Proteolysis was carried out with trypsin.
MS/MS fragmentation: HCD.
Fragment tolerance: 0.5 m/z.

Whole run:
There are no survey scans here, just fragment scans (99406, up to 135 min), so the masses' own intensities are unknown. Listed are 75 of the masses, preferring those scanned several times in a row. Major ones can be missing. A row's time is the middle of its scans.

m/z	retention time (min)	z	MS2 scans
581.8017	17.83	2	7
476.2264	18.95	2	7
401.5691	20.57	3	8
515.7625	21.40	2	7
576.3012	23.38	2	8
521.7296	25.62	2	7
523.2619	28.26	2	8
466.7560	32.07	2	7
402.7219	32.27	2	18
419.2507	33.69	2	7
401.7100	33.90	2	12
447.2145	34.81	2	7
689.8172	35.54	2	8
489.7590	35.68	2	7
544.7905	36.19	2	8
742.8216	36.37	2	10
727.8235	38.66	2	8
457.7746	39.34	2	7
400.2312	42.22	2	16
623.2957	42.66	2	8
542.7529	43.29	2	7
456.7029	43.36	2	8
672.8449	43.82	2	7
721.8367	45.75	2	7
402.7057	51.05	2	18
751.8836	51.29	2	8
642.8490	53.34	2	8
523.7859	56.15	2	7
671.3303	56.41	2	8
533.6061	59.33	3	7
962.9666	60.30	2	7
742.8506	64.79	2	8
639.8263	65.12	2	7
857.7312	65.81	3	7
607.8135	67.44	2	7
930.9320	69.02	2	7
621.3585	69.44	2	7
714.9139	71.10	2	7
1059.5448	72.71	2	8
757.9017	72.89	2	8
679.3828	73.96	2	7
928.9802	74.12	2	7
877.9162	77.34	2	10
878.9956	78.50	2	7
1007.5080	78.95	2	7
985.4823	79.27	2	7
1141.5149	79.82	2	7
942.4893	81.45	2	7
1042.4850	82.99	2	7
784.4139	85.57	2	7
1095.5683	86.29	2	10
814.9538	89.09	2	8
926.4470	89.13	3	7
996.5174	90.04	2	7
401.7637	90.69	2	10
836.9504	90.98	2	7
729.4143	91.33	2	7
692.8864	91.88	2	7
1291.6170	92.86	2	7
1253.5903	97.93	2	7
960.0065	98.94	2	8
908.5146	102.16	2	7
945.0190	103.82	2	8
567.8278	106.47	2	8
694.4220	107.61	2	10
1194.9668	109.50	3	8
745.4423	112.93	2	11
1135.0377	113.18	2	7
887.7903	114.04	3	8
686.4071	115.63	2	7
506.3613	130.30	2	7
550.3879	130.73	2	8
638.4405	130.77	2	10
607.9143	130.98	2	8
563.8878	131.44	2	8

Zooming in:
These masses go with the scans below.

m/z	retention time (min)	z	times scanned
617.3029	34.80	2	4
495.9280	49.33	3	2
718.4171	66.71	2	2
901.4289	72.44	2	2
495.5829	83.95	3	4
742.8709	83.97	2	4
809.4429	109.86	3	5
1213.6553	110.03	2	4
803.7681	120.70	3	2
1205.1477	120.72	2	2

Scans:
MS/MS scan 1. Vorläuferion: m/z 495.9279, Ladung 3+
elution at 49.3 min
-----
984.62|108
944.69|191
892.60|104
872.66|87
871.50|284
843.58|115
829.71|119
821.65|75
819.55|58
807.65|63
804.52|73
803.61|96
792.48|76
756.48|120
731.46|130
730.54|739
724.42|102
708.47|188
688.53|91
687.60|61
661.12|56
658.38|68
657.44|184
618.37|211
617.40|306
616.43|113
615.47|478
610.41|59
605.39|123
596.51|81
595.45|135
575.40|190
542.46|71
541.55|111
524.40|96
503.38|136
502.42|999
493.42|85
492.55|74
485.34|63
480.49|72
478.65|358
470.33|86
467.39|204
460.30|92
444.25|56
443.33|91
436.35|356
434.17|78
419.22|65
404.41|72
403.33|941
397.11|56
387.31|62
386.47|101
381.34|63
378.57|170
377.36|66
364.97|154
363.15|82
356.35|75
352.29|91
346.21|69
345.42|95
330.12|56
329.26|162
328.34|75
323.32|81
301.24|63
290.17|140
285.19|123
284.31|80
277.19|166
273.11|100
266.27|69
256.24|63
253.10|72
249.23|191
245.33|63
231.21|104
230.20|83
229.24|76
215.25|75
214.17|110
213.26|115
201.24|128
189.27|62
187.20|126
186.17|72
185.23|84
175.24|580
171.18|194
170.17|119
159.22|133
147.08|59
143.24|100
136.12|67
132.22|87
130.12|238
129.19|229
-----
Fragment annotation: 502.42 -> y_4 | 403.33 -> y_3 | 730.54 -> y_6 | 175.24 -> y_1 | 615.47 -> y_5 | 436.35 -> b_7++ | 871.50 -> b_7 | 944.69 -> y_8 | 249.23 -> a_2 | 657.44 -> b_5 | 277.19 -> b_2 | 329.26 -> b_5++ or b_8+++ | 290.17 -> y_2 | 503.38 -> y_4 13C | 731.46 -> y_6 13C | 605.39 -> y_10++ | 756.48 -> b_6 | 829.71 -> y_7 | 616.43 -> y_5 13C | 541.55 -> y_9++ | 984.62 -> b_8 | 524.40 -> b_4-H2O | 872.66 -> b_7 13C | 404.41 -> y_3 13C | 658.38 -> b_5 13C | 377.36 -> a_3 | 485.34 -> y_4-NH3
Likeliest peptide: FEKHDVDIVIDR (very strong)

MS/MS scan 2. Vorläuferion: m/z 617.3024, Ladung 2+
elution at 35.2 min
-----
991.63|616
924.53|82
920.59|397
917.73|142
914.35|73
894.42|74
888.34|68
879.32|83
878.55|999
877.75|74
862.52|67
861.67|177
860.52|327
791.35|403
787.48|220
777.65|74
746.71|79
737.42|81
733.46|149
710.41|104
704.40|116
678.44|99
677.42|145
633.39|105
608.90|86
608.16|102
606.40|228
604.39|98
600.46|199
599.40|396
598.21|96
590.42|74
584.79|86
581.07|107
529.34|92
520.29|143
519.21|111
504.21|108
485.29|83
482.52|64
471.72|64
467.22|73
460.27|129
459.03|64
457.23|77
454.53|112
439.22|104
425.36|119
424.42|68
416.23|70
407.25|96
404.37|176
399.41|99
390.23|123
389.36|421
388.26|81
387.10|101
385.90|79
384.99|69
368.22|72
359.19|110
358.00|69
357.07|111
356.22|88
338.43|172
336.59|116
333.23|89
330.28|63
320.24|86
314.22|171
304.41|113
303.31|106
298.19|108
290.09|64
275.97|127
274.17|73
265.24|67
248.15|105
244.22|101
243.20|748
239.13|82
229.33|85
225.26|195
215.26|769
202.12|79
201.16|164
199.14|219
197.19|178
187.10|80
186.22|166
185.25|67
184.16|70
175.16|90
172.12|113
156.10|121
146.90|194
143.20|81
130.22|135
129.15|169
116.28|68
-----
Fragment annotation: 878.55 -> y_9 | 215.26 -> a_2 | 243.20 -> b_2 | 991.63 -> y_10 | 791.35 -> y_8 | 606.40 -> y_6 | 225.26 -> b_2-H2O | 404.37 -> y_4 | 338.43 -> b_3-H2O | 129.15 -> y_1-H2O | 677.42 -> y_7 | 425.36 -> b_4-H2O | 519.21 -> y_5 | 529.34 -> a_5 | 333.23 -> y_3 | 356.22 -> b_3
Likeliest peptide: ELISNASDAADK (very strong)

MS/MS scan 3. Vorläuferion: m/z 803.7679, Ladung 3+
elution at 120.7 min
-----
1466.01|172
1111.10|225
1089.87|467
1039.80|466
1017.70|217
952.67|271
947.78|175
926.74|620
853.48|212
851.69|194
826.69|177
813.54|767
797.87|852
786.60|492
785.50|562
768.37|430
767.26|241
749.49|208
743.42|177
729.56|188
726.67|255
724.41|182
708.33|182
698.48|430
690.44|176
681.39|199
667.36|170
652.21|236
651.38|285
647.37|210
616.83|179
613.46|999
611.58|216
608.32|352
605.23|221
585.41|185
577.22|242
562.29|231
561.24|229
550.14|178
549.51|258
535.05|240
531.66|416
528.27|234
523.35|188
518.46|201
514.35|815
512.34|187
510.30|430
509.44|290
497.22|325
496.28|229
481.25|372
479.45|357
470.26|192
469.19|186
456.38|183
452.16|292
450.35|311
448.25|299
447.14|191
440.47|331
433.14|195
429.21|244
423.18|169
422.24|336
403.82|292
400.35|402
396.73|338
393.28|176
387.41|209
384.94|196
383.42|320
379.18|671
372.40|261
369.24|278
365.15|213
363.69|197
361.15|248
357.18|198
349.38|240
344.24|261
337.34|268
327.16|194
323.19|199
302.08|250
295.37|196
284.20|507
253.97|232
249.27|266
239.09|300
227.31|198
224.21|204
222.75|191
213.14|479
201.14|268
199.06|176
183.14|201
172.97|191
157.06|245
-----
Fragment annotation: 613.46 -> y_5 | 797.87 -> p-H2O+++ | 514.35 -> y_4 | 813.54 -> y_7 | 379.18 -> b_4 | 926.74 -> y_8 | 1039.80 -> y_9 | 400.35 -> y_3 | 450.35 -> b_5 | 726.67 -> y_6
Likeliest peptide: (-17.03)-QGLPAGPINNPGEAALLSIVNPQR (strong)

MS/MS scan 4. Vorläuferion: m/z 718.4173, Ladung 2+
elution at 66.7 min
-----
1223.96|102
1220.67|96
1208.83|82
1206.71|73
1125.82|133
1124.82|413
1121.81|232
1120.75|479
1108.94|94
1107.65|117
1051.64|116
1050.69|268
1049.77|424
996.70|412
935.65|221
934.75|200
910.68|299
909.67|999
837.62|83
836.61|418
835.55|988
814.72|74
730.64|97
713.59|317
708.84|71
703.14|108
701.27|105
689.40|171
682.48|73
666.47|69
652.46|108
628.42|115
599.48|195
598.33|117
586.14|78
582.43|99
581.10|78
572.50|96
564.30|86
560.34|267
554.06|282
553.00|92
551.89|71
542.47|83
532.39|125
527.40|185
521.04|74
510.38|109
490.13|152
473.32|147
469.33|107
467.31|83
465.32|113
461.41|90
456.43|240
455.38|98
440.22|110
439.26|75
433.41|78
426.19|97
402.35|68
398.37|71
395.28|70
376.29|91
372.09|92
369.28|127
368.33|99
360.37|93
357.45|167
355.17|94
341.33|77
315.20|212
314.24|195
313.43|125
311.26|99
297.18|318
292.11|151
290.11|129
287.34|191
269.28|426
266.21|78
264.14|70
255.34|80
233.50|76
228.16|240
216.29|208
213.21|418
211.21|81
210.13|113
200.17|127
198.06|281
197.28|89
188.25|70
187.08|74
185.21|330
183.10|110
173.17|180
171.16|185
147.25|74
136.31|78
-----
Fragment annotation: 909.67 -> y_9 | 213.21 -> b_2 | 1124.82 -> y_11 | 996.70 -> y_10 | 185.21 -> a_2 | 713.59 -> y_7 | 910.68 -> y_9 13C | 456.43 -> y_4 | 527.40 -> y_5 or b_5 | 357.45 -> y_7++ | 1125.82 -> y_11 13C | 510.38 -> b_5-NH3 | 455.38 -> y_9++ | 341.33 -> y_3-H2O | 1206.71 -> y_12-NH3
Likeliest peptide: VLVQSPVDAAPLAR (very strong)

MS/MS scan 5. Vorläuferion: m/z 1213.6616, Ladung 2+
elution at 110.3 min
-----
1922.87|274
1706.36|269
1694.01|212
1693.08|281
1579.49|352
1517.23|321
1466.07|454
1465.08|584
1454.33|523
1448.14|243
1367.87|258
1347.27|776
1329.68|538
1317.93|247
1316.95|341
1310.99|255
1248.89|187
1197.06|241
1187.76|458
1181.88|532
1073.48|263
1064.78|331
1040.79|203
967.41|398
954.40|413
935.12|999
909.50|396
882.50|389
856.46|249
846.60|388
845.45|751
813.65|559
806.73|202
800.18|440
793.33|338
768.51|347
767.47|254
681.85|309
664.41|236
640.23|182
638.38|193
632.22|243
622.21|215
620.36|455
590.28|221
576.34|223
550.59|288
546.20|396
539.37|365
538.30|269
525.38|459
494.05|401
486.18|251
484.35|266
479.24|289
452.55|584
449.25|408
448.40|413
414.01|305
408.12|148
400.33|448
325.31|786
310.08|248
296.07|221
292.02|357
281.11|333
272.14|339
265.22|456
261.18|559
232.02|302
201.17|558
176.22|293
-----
Fragment annotation: 1465.08 -> y_14 | 813.65 -> y_7 | 1181.88 -> y_11 | 1466.07 -> y_14 13C | 400.33 -> y_3 | 1316.95 -> b_14 | 1064.78 -> y_21++ | 1693.08 -> y_16 | 1367.87 -> y_13 | 1310.99 -> y_12 | 1317.93 -> b_14 13C | 1694.01 -> y_16 13C
Likeliest peptide: QGLPAGPINNPGEAALLSIVNPQR (strong)

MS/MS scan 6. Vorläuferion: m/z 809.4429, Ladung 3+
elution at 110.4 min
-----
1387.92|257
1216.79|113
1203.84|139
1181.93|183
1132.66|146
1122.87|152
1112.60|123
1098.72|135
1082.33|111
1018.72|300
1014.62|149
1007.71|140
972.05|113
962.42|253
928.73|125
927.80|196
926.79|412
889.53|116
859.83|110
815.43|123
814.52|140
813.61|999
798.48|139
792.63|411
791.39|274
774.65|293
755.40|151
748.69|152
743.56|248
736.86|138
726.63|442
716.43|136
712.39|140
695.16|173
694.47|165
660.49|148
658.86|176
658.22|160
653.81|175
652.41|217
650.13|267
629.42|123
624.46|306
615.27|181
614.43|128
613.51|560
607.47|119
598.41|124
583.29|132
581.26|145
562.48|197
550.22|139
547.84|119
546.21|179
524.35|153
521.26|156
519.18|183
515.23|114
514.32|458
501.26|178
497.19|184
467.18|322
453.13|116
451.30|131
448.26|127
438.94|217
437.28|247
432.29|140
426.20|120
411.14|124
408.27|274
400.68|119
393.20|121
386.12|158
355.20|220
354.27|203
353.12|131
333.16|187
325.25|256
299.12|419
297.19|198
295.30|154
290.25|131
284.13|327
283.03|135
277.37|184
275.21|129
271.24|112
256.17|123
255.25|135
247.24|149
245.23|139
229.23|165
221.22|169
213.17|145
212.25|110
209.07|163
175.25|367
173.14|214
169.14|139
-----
Against scan 3, this peptide measures about 17.02 Da heavier. The peaks in common include that scan's y_4, y_5, y_6, y_7 and y_8. Shifted by that mass: that scan's b_5 to 467.18.
Fragment annotation: 813.61 -> y_7 | 613.51 -> y_5 | 514.32 -> y_4 | 726.63 -> y_6 | 299.12 -> b_3 | 926.79 -> y_8 | 175.25 -> y_1 | 467.18 -> b_5 | 1387.92 -> b_15 | 927.80 -> y_8 13C | 1181.93 -> y_11 | 694.47 -> b_15++ | 524.35 -> b_6 | 814.52 -> y_7 13C | 614.43 -> y_5 13C | 515.23 -> y_4 13C | 271.24 -> a_3
Likeliest peptide: QGLPAGPINNPGEAALLSIVNPQR (very strong)

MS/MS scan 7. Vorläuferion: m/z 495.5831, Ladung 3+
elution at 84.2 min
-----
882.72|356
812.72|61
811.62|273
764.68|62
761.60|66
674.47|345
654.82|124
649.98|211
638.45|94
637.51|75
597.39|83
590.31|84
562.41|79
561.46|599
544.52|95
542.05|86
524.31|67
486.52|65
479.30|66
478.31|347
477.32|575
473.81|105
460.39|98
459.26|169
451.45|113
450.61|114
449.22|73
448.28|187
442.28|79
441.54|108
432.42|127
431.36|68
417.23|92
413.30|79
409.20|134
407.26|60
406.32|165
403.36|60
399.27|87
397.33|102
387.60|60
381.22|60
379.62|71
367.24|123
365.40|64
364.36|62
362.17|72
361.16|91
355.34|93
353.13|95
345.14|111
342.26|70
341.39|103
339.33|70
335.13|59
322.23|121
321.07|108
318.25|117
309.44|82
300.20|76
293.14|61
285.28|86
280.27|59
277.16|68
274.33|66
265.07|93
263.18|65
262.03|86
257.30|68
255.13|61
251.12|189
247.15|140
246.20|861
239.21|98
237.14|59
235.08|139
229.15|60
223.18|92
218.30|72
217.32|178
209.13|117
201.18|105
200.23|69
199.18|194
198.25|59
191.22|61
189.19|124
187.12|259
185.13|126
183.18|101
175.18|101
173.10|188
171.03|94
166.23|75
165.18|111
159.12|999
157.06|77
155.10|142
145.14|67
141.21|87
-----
Fragment annotation: 159.12 -> a_2 | 246.20 -> y_2 | 561.46 -> y_5 | 882.72 -> y_8 | 674.47 -> y_6 or b_7 | 811.62 -> y_7 or b_8 | 187.12 -> b_2 | 649.98 -> y_12++ | 448.28 -> y_4 | 406.32 -> y_7++ or b_8++ | 175.18 -> y_1 | 361.16 -> y_3 | 542.05 -> y_10++ | 562.41 -> y_5 13C | 449.22 -> y_4 13C | 431.36 -> y_4-NH3 | 403.36 -> b_4
Likeliest peptide: DATDTVAHLLSDAR (very strong)

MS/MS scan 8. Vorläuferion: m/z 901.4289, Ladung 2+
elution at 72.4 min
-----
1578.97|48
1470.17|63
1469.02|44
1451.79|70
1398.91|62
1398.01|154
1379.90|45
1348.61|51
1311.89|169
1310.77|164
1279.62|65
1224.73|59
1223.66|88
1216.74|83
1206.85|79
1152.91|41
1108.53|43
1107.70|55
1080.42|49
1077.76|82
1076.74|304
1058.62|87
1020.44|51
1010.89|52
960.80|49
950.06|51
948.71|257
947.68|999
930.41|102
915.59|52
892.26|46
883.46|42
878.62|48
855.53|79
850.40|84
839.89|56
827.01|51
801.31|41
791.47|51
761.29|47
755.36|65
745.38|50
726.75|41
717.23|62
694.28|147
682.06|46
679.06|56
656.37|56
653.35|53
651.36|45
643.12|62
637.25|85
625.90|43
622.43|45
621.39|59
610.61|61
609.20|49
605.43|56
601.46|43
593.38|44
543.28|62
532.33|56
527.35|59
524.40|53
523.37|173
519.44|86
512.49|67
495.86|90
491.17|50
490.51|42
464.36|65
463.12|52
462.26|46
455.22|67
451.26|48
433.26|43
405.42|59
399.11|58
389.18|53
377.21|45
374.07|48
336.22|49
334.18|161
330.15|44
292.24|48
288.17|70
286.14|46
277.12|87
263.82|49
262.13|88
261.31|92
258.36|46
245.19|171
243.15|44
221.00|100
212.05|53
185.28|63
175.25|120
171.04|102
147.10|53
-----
Fragment annotation: 947.68 -> y_9 | 1076.74 -> y_10 | 948.71 -> y_9 13C | 523.37 -> y_4 | 1311.89 -> y_12 13C | 1310.77 -> y_12 | 334.18 -> b_3 | 1398.01 -> y_13 | 694.28 -> y_6 | 175.25 -> y_1 | 930.41 -> y_9-NH3 | 221.00 -> b_2 | 1223.66 -> y_11 | 1058.62 -> y_10-H2O | 637.25 -> y_5 | 850.40 -> y_8 | 1077.76 -> y_10 13C | 855.53 -> b_8 | 1451.79 -> y_14-NH3 | 464.36 -> a_5 | 1279.62 -> b_13 | 1398.91 -> y_13 13C | 405.42 -> b_4 | 1224.73 -> y_11 13C | 524.40 -> y_4 13C | 377.21 -> a_4
Likeliest peptide: GYLASSFEPGVGNNAYR (very strong)

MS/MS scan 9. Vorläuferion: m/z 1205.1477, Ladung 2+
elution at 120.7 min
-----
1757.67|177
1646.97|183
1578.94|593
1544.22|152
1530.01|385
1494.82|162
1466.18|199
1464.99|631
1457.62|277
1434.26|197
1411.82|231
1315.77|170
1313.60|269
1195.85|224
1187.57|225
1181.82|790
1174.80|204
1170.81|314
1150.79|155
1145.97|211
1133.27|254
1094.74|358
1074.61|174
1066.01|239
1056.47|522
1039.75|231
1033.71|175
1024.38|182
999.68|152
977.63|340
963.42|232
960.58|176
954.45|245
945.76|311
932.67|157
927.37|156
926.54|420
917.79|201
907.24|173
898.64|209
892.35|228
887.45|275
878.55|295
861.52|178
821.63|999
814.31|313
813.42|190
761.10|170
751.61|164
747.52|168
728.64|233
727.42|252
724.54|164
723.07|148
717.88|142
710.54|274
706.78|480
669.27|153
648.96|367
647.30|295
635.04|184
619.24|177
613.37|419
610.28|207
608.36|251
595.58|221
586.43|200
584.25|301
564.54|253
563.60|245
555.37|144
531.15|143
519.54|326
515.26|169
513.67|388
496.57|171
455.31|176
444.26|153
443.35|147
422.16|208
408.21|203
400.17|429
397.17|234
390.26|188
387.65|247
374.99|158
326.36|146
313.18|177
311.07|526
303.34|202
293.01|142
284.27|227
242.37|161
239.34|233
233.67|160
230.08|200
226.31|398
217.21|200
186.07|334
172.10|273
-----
The same neutral mass as scan 3, at another charge and at about the same time. Shared peaks include that scan's y_3, y_5, y_8 and y_9.
Fragment annotation: 1181.82 -> y_11 | 1464.99 -> y_14 | 1578.94 -> y_15 | 400.17 -> y_3 | 926.54 -> y_8 | 613.37 -> y_5 | 945.76 -> b_10 | 1039.75 -> y_9 | 303.34 -> y_2 | 586.43 -> b_7-H2O | 1466.18 -> y_14 13C | 813.42 -> y_7 or b_9-H2O | 927.37 -> y_8 13C
Likeliest peptide: (-17.03)-QGLPAGPINNPGEAALLSIVNPQR (strong)

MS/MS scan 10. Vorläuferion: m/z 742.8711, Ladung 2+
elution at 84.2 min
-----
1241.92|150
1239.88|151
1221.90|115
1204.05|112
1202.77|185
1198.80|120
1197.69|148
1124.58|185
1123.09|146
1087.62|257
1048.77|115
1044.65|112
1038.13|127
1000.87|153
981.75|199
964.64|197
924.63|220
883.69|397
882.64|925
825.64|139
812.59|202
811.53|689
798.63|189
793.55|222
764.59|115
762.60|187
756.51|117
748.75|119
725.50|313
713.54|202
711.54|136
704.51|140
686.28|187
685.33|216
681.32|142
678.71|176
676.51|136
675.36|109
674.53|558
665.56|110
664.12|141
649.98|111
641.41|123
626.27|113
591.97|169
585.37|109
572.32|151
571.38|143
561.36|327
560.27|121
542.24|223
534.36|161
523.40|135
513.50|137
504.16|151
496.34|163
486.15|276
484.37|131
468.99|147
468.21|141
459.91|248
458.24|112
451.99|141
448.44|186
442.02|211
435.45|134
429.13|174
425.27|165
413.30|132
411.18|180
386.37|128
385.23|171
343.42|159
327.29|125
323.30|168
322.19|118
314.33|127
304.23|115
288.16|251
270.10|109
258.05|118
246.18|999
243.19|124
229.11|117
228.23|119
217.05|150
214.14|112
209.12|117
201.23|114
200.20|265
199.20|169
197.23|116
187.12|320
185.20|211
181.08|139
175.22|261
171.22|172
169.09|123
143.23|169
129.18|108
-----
Same neutral mass as scan 7, at another charge and at about the same time. Recurring here: scan 7's b_2, y_1, y_2, y_4, y_5 and y_8.
Fragment annotation: 246.18 -> y_2 | 882.64 -> y_8 | 811.53 -> y_7 | 674.53 -> y_6 | 883.69 -> y_8 13C | 561.36 -> y_5 | 187.12 -> b_2 | 486.15 -> b_5-H2O | 175.22 -> y_1 | 288.16 -> b_3 | 793.55 -> b_8-H2O or y_7-H2O | 924.63 -> b_9 | 442.02 -> y_8++ | 812.59 -> y_7 13C | 981.75 -> y_9 | 448.44 -> y_4 | 1124.58 -> b_11 | 385.23 -> b_4-H2O | 504.16 -> b_5 | 1197.69 -> y_11 | 169.09 -> b_2-H2O | 1198.80 -> y_11 13C | 228.23 -> y_2-H2O | 270.10 -> b_3-H2O | 675.36 -> y_6 13C | 585.37 -> b_6-H2O
Likeliest peptide: DATDTVAHLLSDAR (very strong)

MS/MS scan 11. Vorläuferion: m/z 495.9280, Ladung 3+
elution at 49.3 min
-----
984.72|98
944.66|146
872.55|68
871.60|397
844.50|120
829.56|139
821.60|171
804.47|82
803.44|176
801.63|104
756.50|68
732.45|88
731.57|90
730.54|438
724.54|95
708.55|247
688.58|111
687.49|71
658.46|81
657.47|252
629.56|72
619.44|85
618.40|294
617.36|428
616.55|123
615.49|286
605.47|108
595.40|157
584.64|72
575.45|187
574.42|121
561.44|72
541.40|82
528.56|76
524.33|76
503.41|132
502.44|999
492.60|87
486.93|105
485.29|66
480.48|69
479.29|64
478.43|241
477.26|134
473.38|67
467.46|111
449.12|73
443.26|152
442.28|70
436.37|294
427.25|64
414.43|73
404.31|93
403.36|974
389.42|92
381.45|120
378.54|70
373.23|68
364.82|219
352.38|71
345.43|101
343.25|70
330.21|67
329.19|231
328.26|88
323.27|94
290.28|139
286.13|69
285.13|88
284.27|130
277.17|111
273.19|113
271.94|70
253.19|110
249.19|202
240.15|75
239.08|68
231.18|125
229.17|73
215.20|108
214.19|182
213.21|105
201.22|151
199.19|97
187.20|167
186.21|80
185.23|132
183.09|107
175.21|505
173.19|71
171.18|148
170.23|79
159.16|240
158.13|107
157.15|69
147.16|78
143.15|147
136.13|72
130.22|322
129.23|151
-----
Same precursor as scan 1 and at about the same time. The peaks in common include scan 1's y_3, y_4, y_5, y_6, y_7, y_8, y_9++ and y_10++.
Fragment annotation: 502.44 -> y_4 | 403.36 -> y_3 | 175.21 -> y_1 | 730.54 -> y_6 | 871.60 -> b_7 | 436.37 -> b_7++ | 615.49 -> y_5 | 657.47 -> b_5 | 944.66 -> y_8 | 290.28 -> y_2 | 829.56 -> y_7 | 503.41 -> y_4 13C | 616.55 -> y_5 13C | 277.17 -> b_2 | 605.47 -> y_10++ | 404.31 -> y_3 13C | 731.57 -> y_6 13C | 541.40 -> y_9++ | 658.46 -> b_5 13C | 524.33 -> b_4-H2O | 271.94 -> b_4++ | 872.55 -> b_7 13C | 756.50 -> b_6
Likeliest peptide: FEKHDVDIVIDR (very strong)

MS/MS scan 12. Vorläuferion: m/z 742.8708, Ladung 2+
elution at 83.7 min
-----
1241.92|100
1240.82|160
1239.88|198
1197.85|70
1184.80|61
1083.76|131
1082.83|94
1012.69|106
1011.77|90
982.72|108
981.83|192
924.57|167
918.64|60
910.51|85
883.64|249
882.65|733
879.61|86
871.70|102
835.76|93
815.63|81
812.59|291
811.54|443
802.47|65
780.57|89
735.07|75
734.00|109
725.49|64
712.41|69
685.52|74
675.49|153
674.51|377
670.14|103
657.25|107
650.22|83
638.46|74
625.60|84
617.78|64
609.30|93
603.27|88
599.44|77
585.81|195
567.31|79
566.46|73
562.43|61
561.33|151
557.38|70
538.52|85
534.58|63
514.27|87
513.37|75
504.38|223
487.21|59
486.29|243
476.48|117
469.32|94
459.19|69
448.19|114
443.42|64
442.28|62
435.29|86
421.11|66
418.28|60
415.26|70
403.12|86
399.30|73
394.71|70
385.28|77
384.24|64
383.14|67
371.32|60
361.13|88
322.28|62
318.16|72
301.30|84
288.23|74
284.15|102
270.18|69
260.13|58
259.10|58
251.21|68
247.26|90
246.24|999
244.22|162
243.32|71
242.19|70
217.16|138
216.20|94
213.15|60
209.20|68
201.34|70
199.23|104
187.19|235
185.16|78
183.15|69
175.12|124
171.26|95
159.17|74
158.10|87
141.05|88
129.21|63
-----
Same neutral mass as scan 7, at another charge. Shared peaks include scan 7's b_4, y_1, y_2, y_3, y_4, y_5, y_8 and y_12++.
Fragment annotation: 246.24 -> y_2 | 882.65 -> y_8 | 811.54 -> y_7 | 674.51 -> y_6 or b_7 | 812.59 -> y_7 13C | 883.64 -> y_8 13C | 486.29 -> b_5-H2O | 187.19 -> b_2 | 504.38 -> b_5 | 1239.88 -> b_12 | 981.83 -> y_9 | 924.57 -> b_9 | 1240.82 -> b_12 13C | 561.33 -> y_5 | 175.12 -> y_1 | 448.19 -> y_4 | 734.00 -> p-H2O++ | 982.72 -> y_9 13C | 1082.83 -> y_10 | 361.13 -> y_3 | 603.27 -> b_6 | 403.12 -> b_4 | 650.22 -> y_12++ | 385.28 -> b_4-H2O | 599.44 -> y_11++ | 685.52 -> y_13++ | 288.23 -> b_3 | 1197.85 -> y_11 | 270.18 -> b_3-H2O | 562.43 -> y_5 13C | 487.21 -> b_5-H2O 13C | 260.13 -> a_3
Likeliest peptide: DATDTVAHLLSDAR (very strong)

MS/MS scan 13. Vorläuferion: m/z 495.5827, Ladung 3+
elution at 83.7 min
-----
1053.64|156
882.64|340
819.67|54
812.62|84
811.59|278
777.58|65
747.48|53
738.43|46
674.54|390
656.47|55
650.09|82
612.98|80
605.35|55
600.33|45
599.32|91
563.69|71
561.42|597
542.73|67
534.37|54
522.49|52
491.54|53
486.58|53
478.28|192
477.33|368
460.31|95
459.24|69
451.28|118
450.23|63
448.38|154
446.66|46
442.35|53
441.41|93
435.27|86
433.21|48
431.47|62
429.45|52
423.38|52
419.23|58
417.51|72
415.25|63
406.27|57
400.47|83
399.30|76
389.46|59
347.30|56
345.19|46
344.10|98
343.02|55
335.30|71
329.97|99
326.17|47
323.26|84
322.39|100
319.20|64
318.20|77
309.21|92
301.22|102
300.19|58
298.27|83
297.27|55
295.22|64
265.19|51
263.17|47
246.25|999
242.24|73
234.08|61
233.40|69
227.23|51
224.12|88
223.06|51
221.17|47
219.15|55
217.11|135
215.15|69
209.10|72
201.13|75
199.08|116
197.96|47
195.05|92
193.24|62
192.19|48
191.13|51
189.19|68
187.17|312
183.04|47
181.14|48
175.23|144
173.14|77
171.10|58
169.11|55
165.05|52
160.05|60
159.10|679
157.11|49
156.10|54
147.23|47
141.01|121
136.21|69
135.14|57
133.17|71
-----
The same neutral mass as scan 12, at another charge and at about the same time. The peaks in common include that scan's b_2, y_1, y_2, y_4, y_5, y_8, y_11++ and y_12++.
Fragment annotation: 246.25 -> y_2 | 159.10 -> a_2 | 561.42 -> y_5 | 674.54 -> y_6 | 882.64 -> y_8 | 187.17 -> b_2 | 811.59 -> y_7 or b_8 | 448.38 -> y_4 | 175.23 -> y_1 | 599.32 -> y_11++ | 650.09 -> y_12++ | 491.54 -> y_9++
Likeliest peptide: DATDTVAHLLSDAR (very strong)

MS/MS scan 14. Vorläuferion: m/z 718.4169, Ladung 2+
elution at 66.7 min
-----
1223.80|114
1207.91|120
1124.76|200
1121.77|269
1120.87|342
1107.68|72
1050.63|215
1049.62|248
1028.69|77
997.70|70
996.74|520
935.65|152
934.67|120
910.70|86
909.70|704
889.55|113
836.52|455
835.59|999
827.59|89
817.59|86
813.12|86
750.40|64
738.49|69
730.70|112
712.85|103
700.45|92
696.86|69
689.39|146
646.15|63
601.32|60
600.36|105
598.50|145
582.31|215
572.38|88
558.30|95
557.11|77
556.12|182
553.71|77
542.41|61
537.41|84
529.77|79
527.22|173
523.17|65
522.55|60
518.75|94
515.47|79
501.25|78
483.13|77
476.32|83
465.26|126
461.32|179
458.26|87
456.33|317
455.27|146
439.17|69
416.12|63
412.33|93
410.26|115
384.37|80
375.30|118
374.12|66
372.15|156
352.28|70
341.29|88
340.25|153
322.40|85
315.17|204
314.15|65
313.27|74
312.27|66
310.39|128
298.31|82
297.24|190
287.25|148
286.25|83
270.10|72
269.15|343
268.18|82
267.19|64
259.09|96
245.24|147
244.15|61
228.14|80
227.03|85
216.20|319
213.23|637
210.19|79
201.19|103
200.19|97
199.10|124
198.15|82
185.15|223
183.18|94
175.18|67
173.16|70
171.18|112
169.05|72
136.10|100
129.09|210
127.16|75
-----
The same precursor as scan 4 and at about the same time. Shared peaks include that scan's b_2, y_4, y_9, y_10 and y_11.
Fragment annotation: 909.70 -> y_9 | 213.23 -> b_2 | 996.74 -> y_10 | 456.33 -> y_4 | 185.15 -> a_2 | 1124.76 -> y_11 | 527.22 -> b_5 or y_5 | 598.50 -> y_6 | 1223.80 -> y_12 | 412.33 -> a_4 | 910.70 -> y_9 13C | 1107.68 -> y_11-NH3 | 997.70 -> y_10 13C | 175.18 -> y_1 | 312.27 -> b_3
Likeliest peptide: VLVQSPVDAAPLAR (very strong)

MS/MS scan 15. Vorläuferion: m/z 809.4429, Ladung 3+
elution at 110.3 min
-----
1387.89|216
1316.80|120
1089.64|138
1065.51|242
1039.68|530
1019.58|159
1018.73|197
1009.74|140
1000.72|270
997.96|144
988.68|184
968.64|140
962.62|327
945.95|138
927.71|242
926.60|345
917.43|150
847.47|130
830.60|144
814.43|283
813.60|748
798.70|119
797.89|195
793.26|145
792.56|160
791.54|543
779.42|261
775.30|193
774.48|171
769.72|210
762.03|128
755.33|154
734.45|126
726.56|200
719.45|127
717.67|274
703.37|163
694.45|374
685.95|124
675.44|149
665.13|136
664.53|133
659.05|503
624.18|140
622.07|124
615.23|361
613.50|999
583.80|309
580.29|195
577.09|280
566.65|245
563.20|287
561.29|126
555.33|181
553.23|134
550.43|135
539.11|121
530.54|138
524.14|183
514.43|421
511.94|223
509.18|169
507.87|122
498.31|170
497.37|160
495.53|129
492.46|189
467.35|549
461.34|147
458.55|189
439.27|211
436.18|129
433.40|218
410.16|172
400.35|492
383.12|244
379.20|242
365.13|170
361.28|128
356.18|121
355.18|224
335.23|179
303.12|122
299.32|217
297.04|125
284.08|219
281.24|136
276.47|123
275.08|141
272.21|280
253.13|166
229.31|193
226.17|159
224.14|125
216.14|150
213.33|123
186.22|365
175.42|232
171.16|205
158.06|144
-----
Same precursor as scan 6 and at about the same time. Shared peaks include that scan's b_5, b_15, b_15++, y_4, y_5, y_6, y_7 and y_8.
Fragment annotation: 613.50 -> y_5 | 813.60 -> y_7 | 467.35 -> b_5 | 1039.68 -> y_9 | 659.05 -> b_14++ | 400.35 -> y_3 | 514.43 -> y_4 | 694.45 -> b_15++ | 186.22 -> b_2 | 926.60 -> y_8 | 962.62 -> b_10 | 814.43 -> y_7 13C | 927.71 -> y_8 13C | 299.32 -> b_3 | 1387.89 -> b_15 | 726.56 -> y_6 | 497.37 -> y_4-NH3 | 830.60 -> b_9-H2O | 281.24 -> b_3-H2O | 734.45 -> b_8 | 1316.80 -> b_14
Likeliest peptide: QGLPAGPINNPGEAALLSIVNPQR (very strong)

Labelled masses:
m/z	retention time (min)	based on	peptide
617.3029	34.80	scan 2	ELISNASDAADK
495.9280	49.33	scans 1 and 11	FEKHDVDIVIDR
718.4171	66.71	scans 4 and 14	VLVQSPVDAAPLAR
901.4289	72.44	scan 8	GYLASSFEPGVGNNAYR
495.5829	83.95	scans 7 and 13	DATDTVAHLLSDAR
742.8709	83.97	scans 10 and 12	DATDTVAHLLSDAR
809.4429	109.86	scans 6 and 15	QGLPAGPINNPGEAALLSIVNPQR
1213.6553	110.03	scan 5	QGLPAGPINNPGEAALLSIVNPQR
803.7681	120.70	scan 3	(-17.03)-QGLPAGPINNPGEAALLSIVNPQR
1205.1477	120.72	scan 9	(-17.03)-QGLPAGPINNPGEAALLSIVNPQR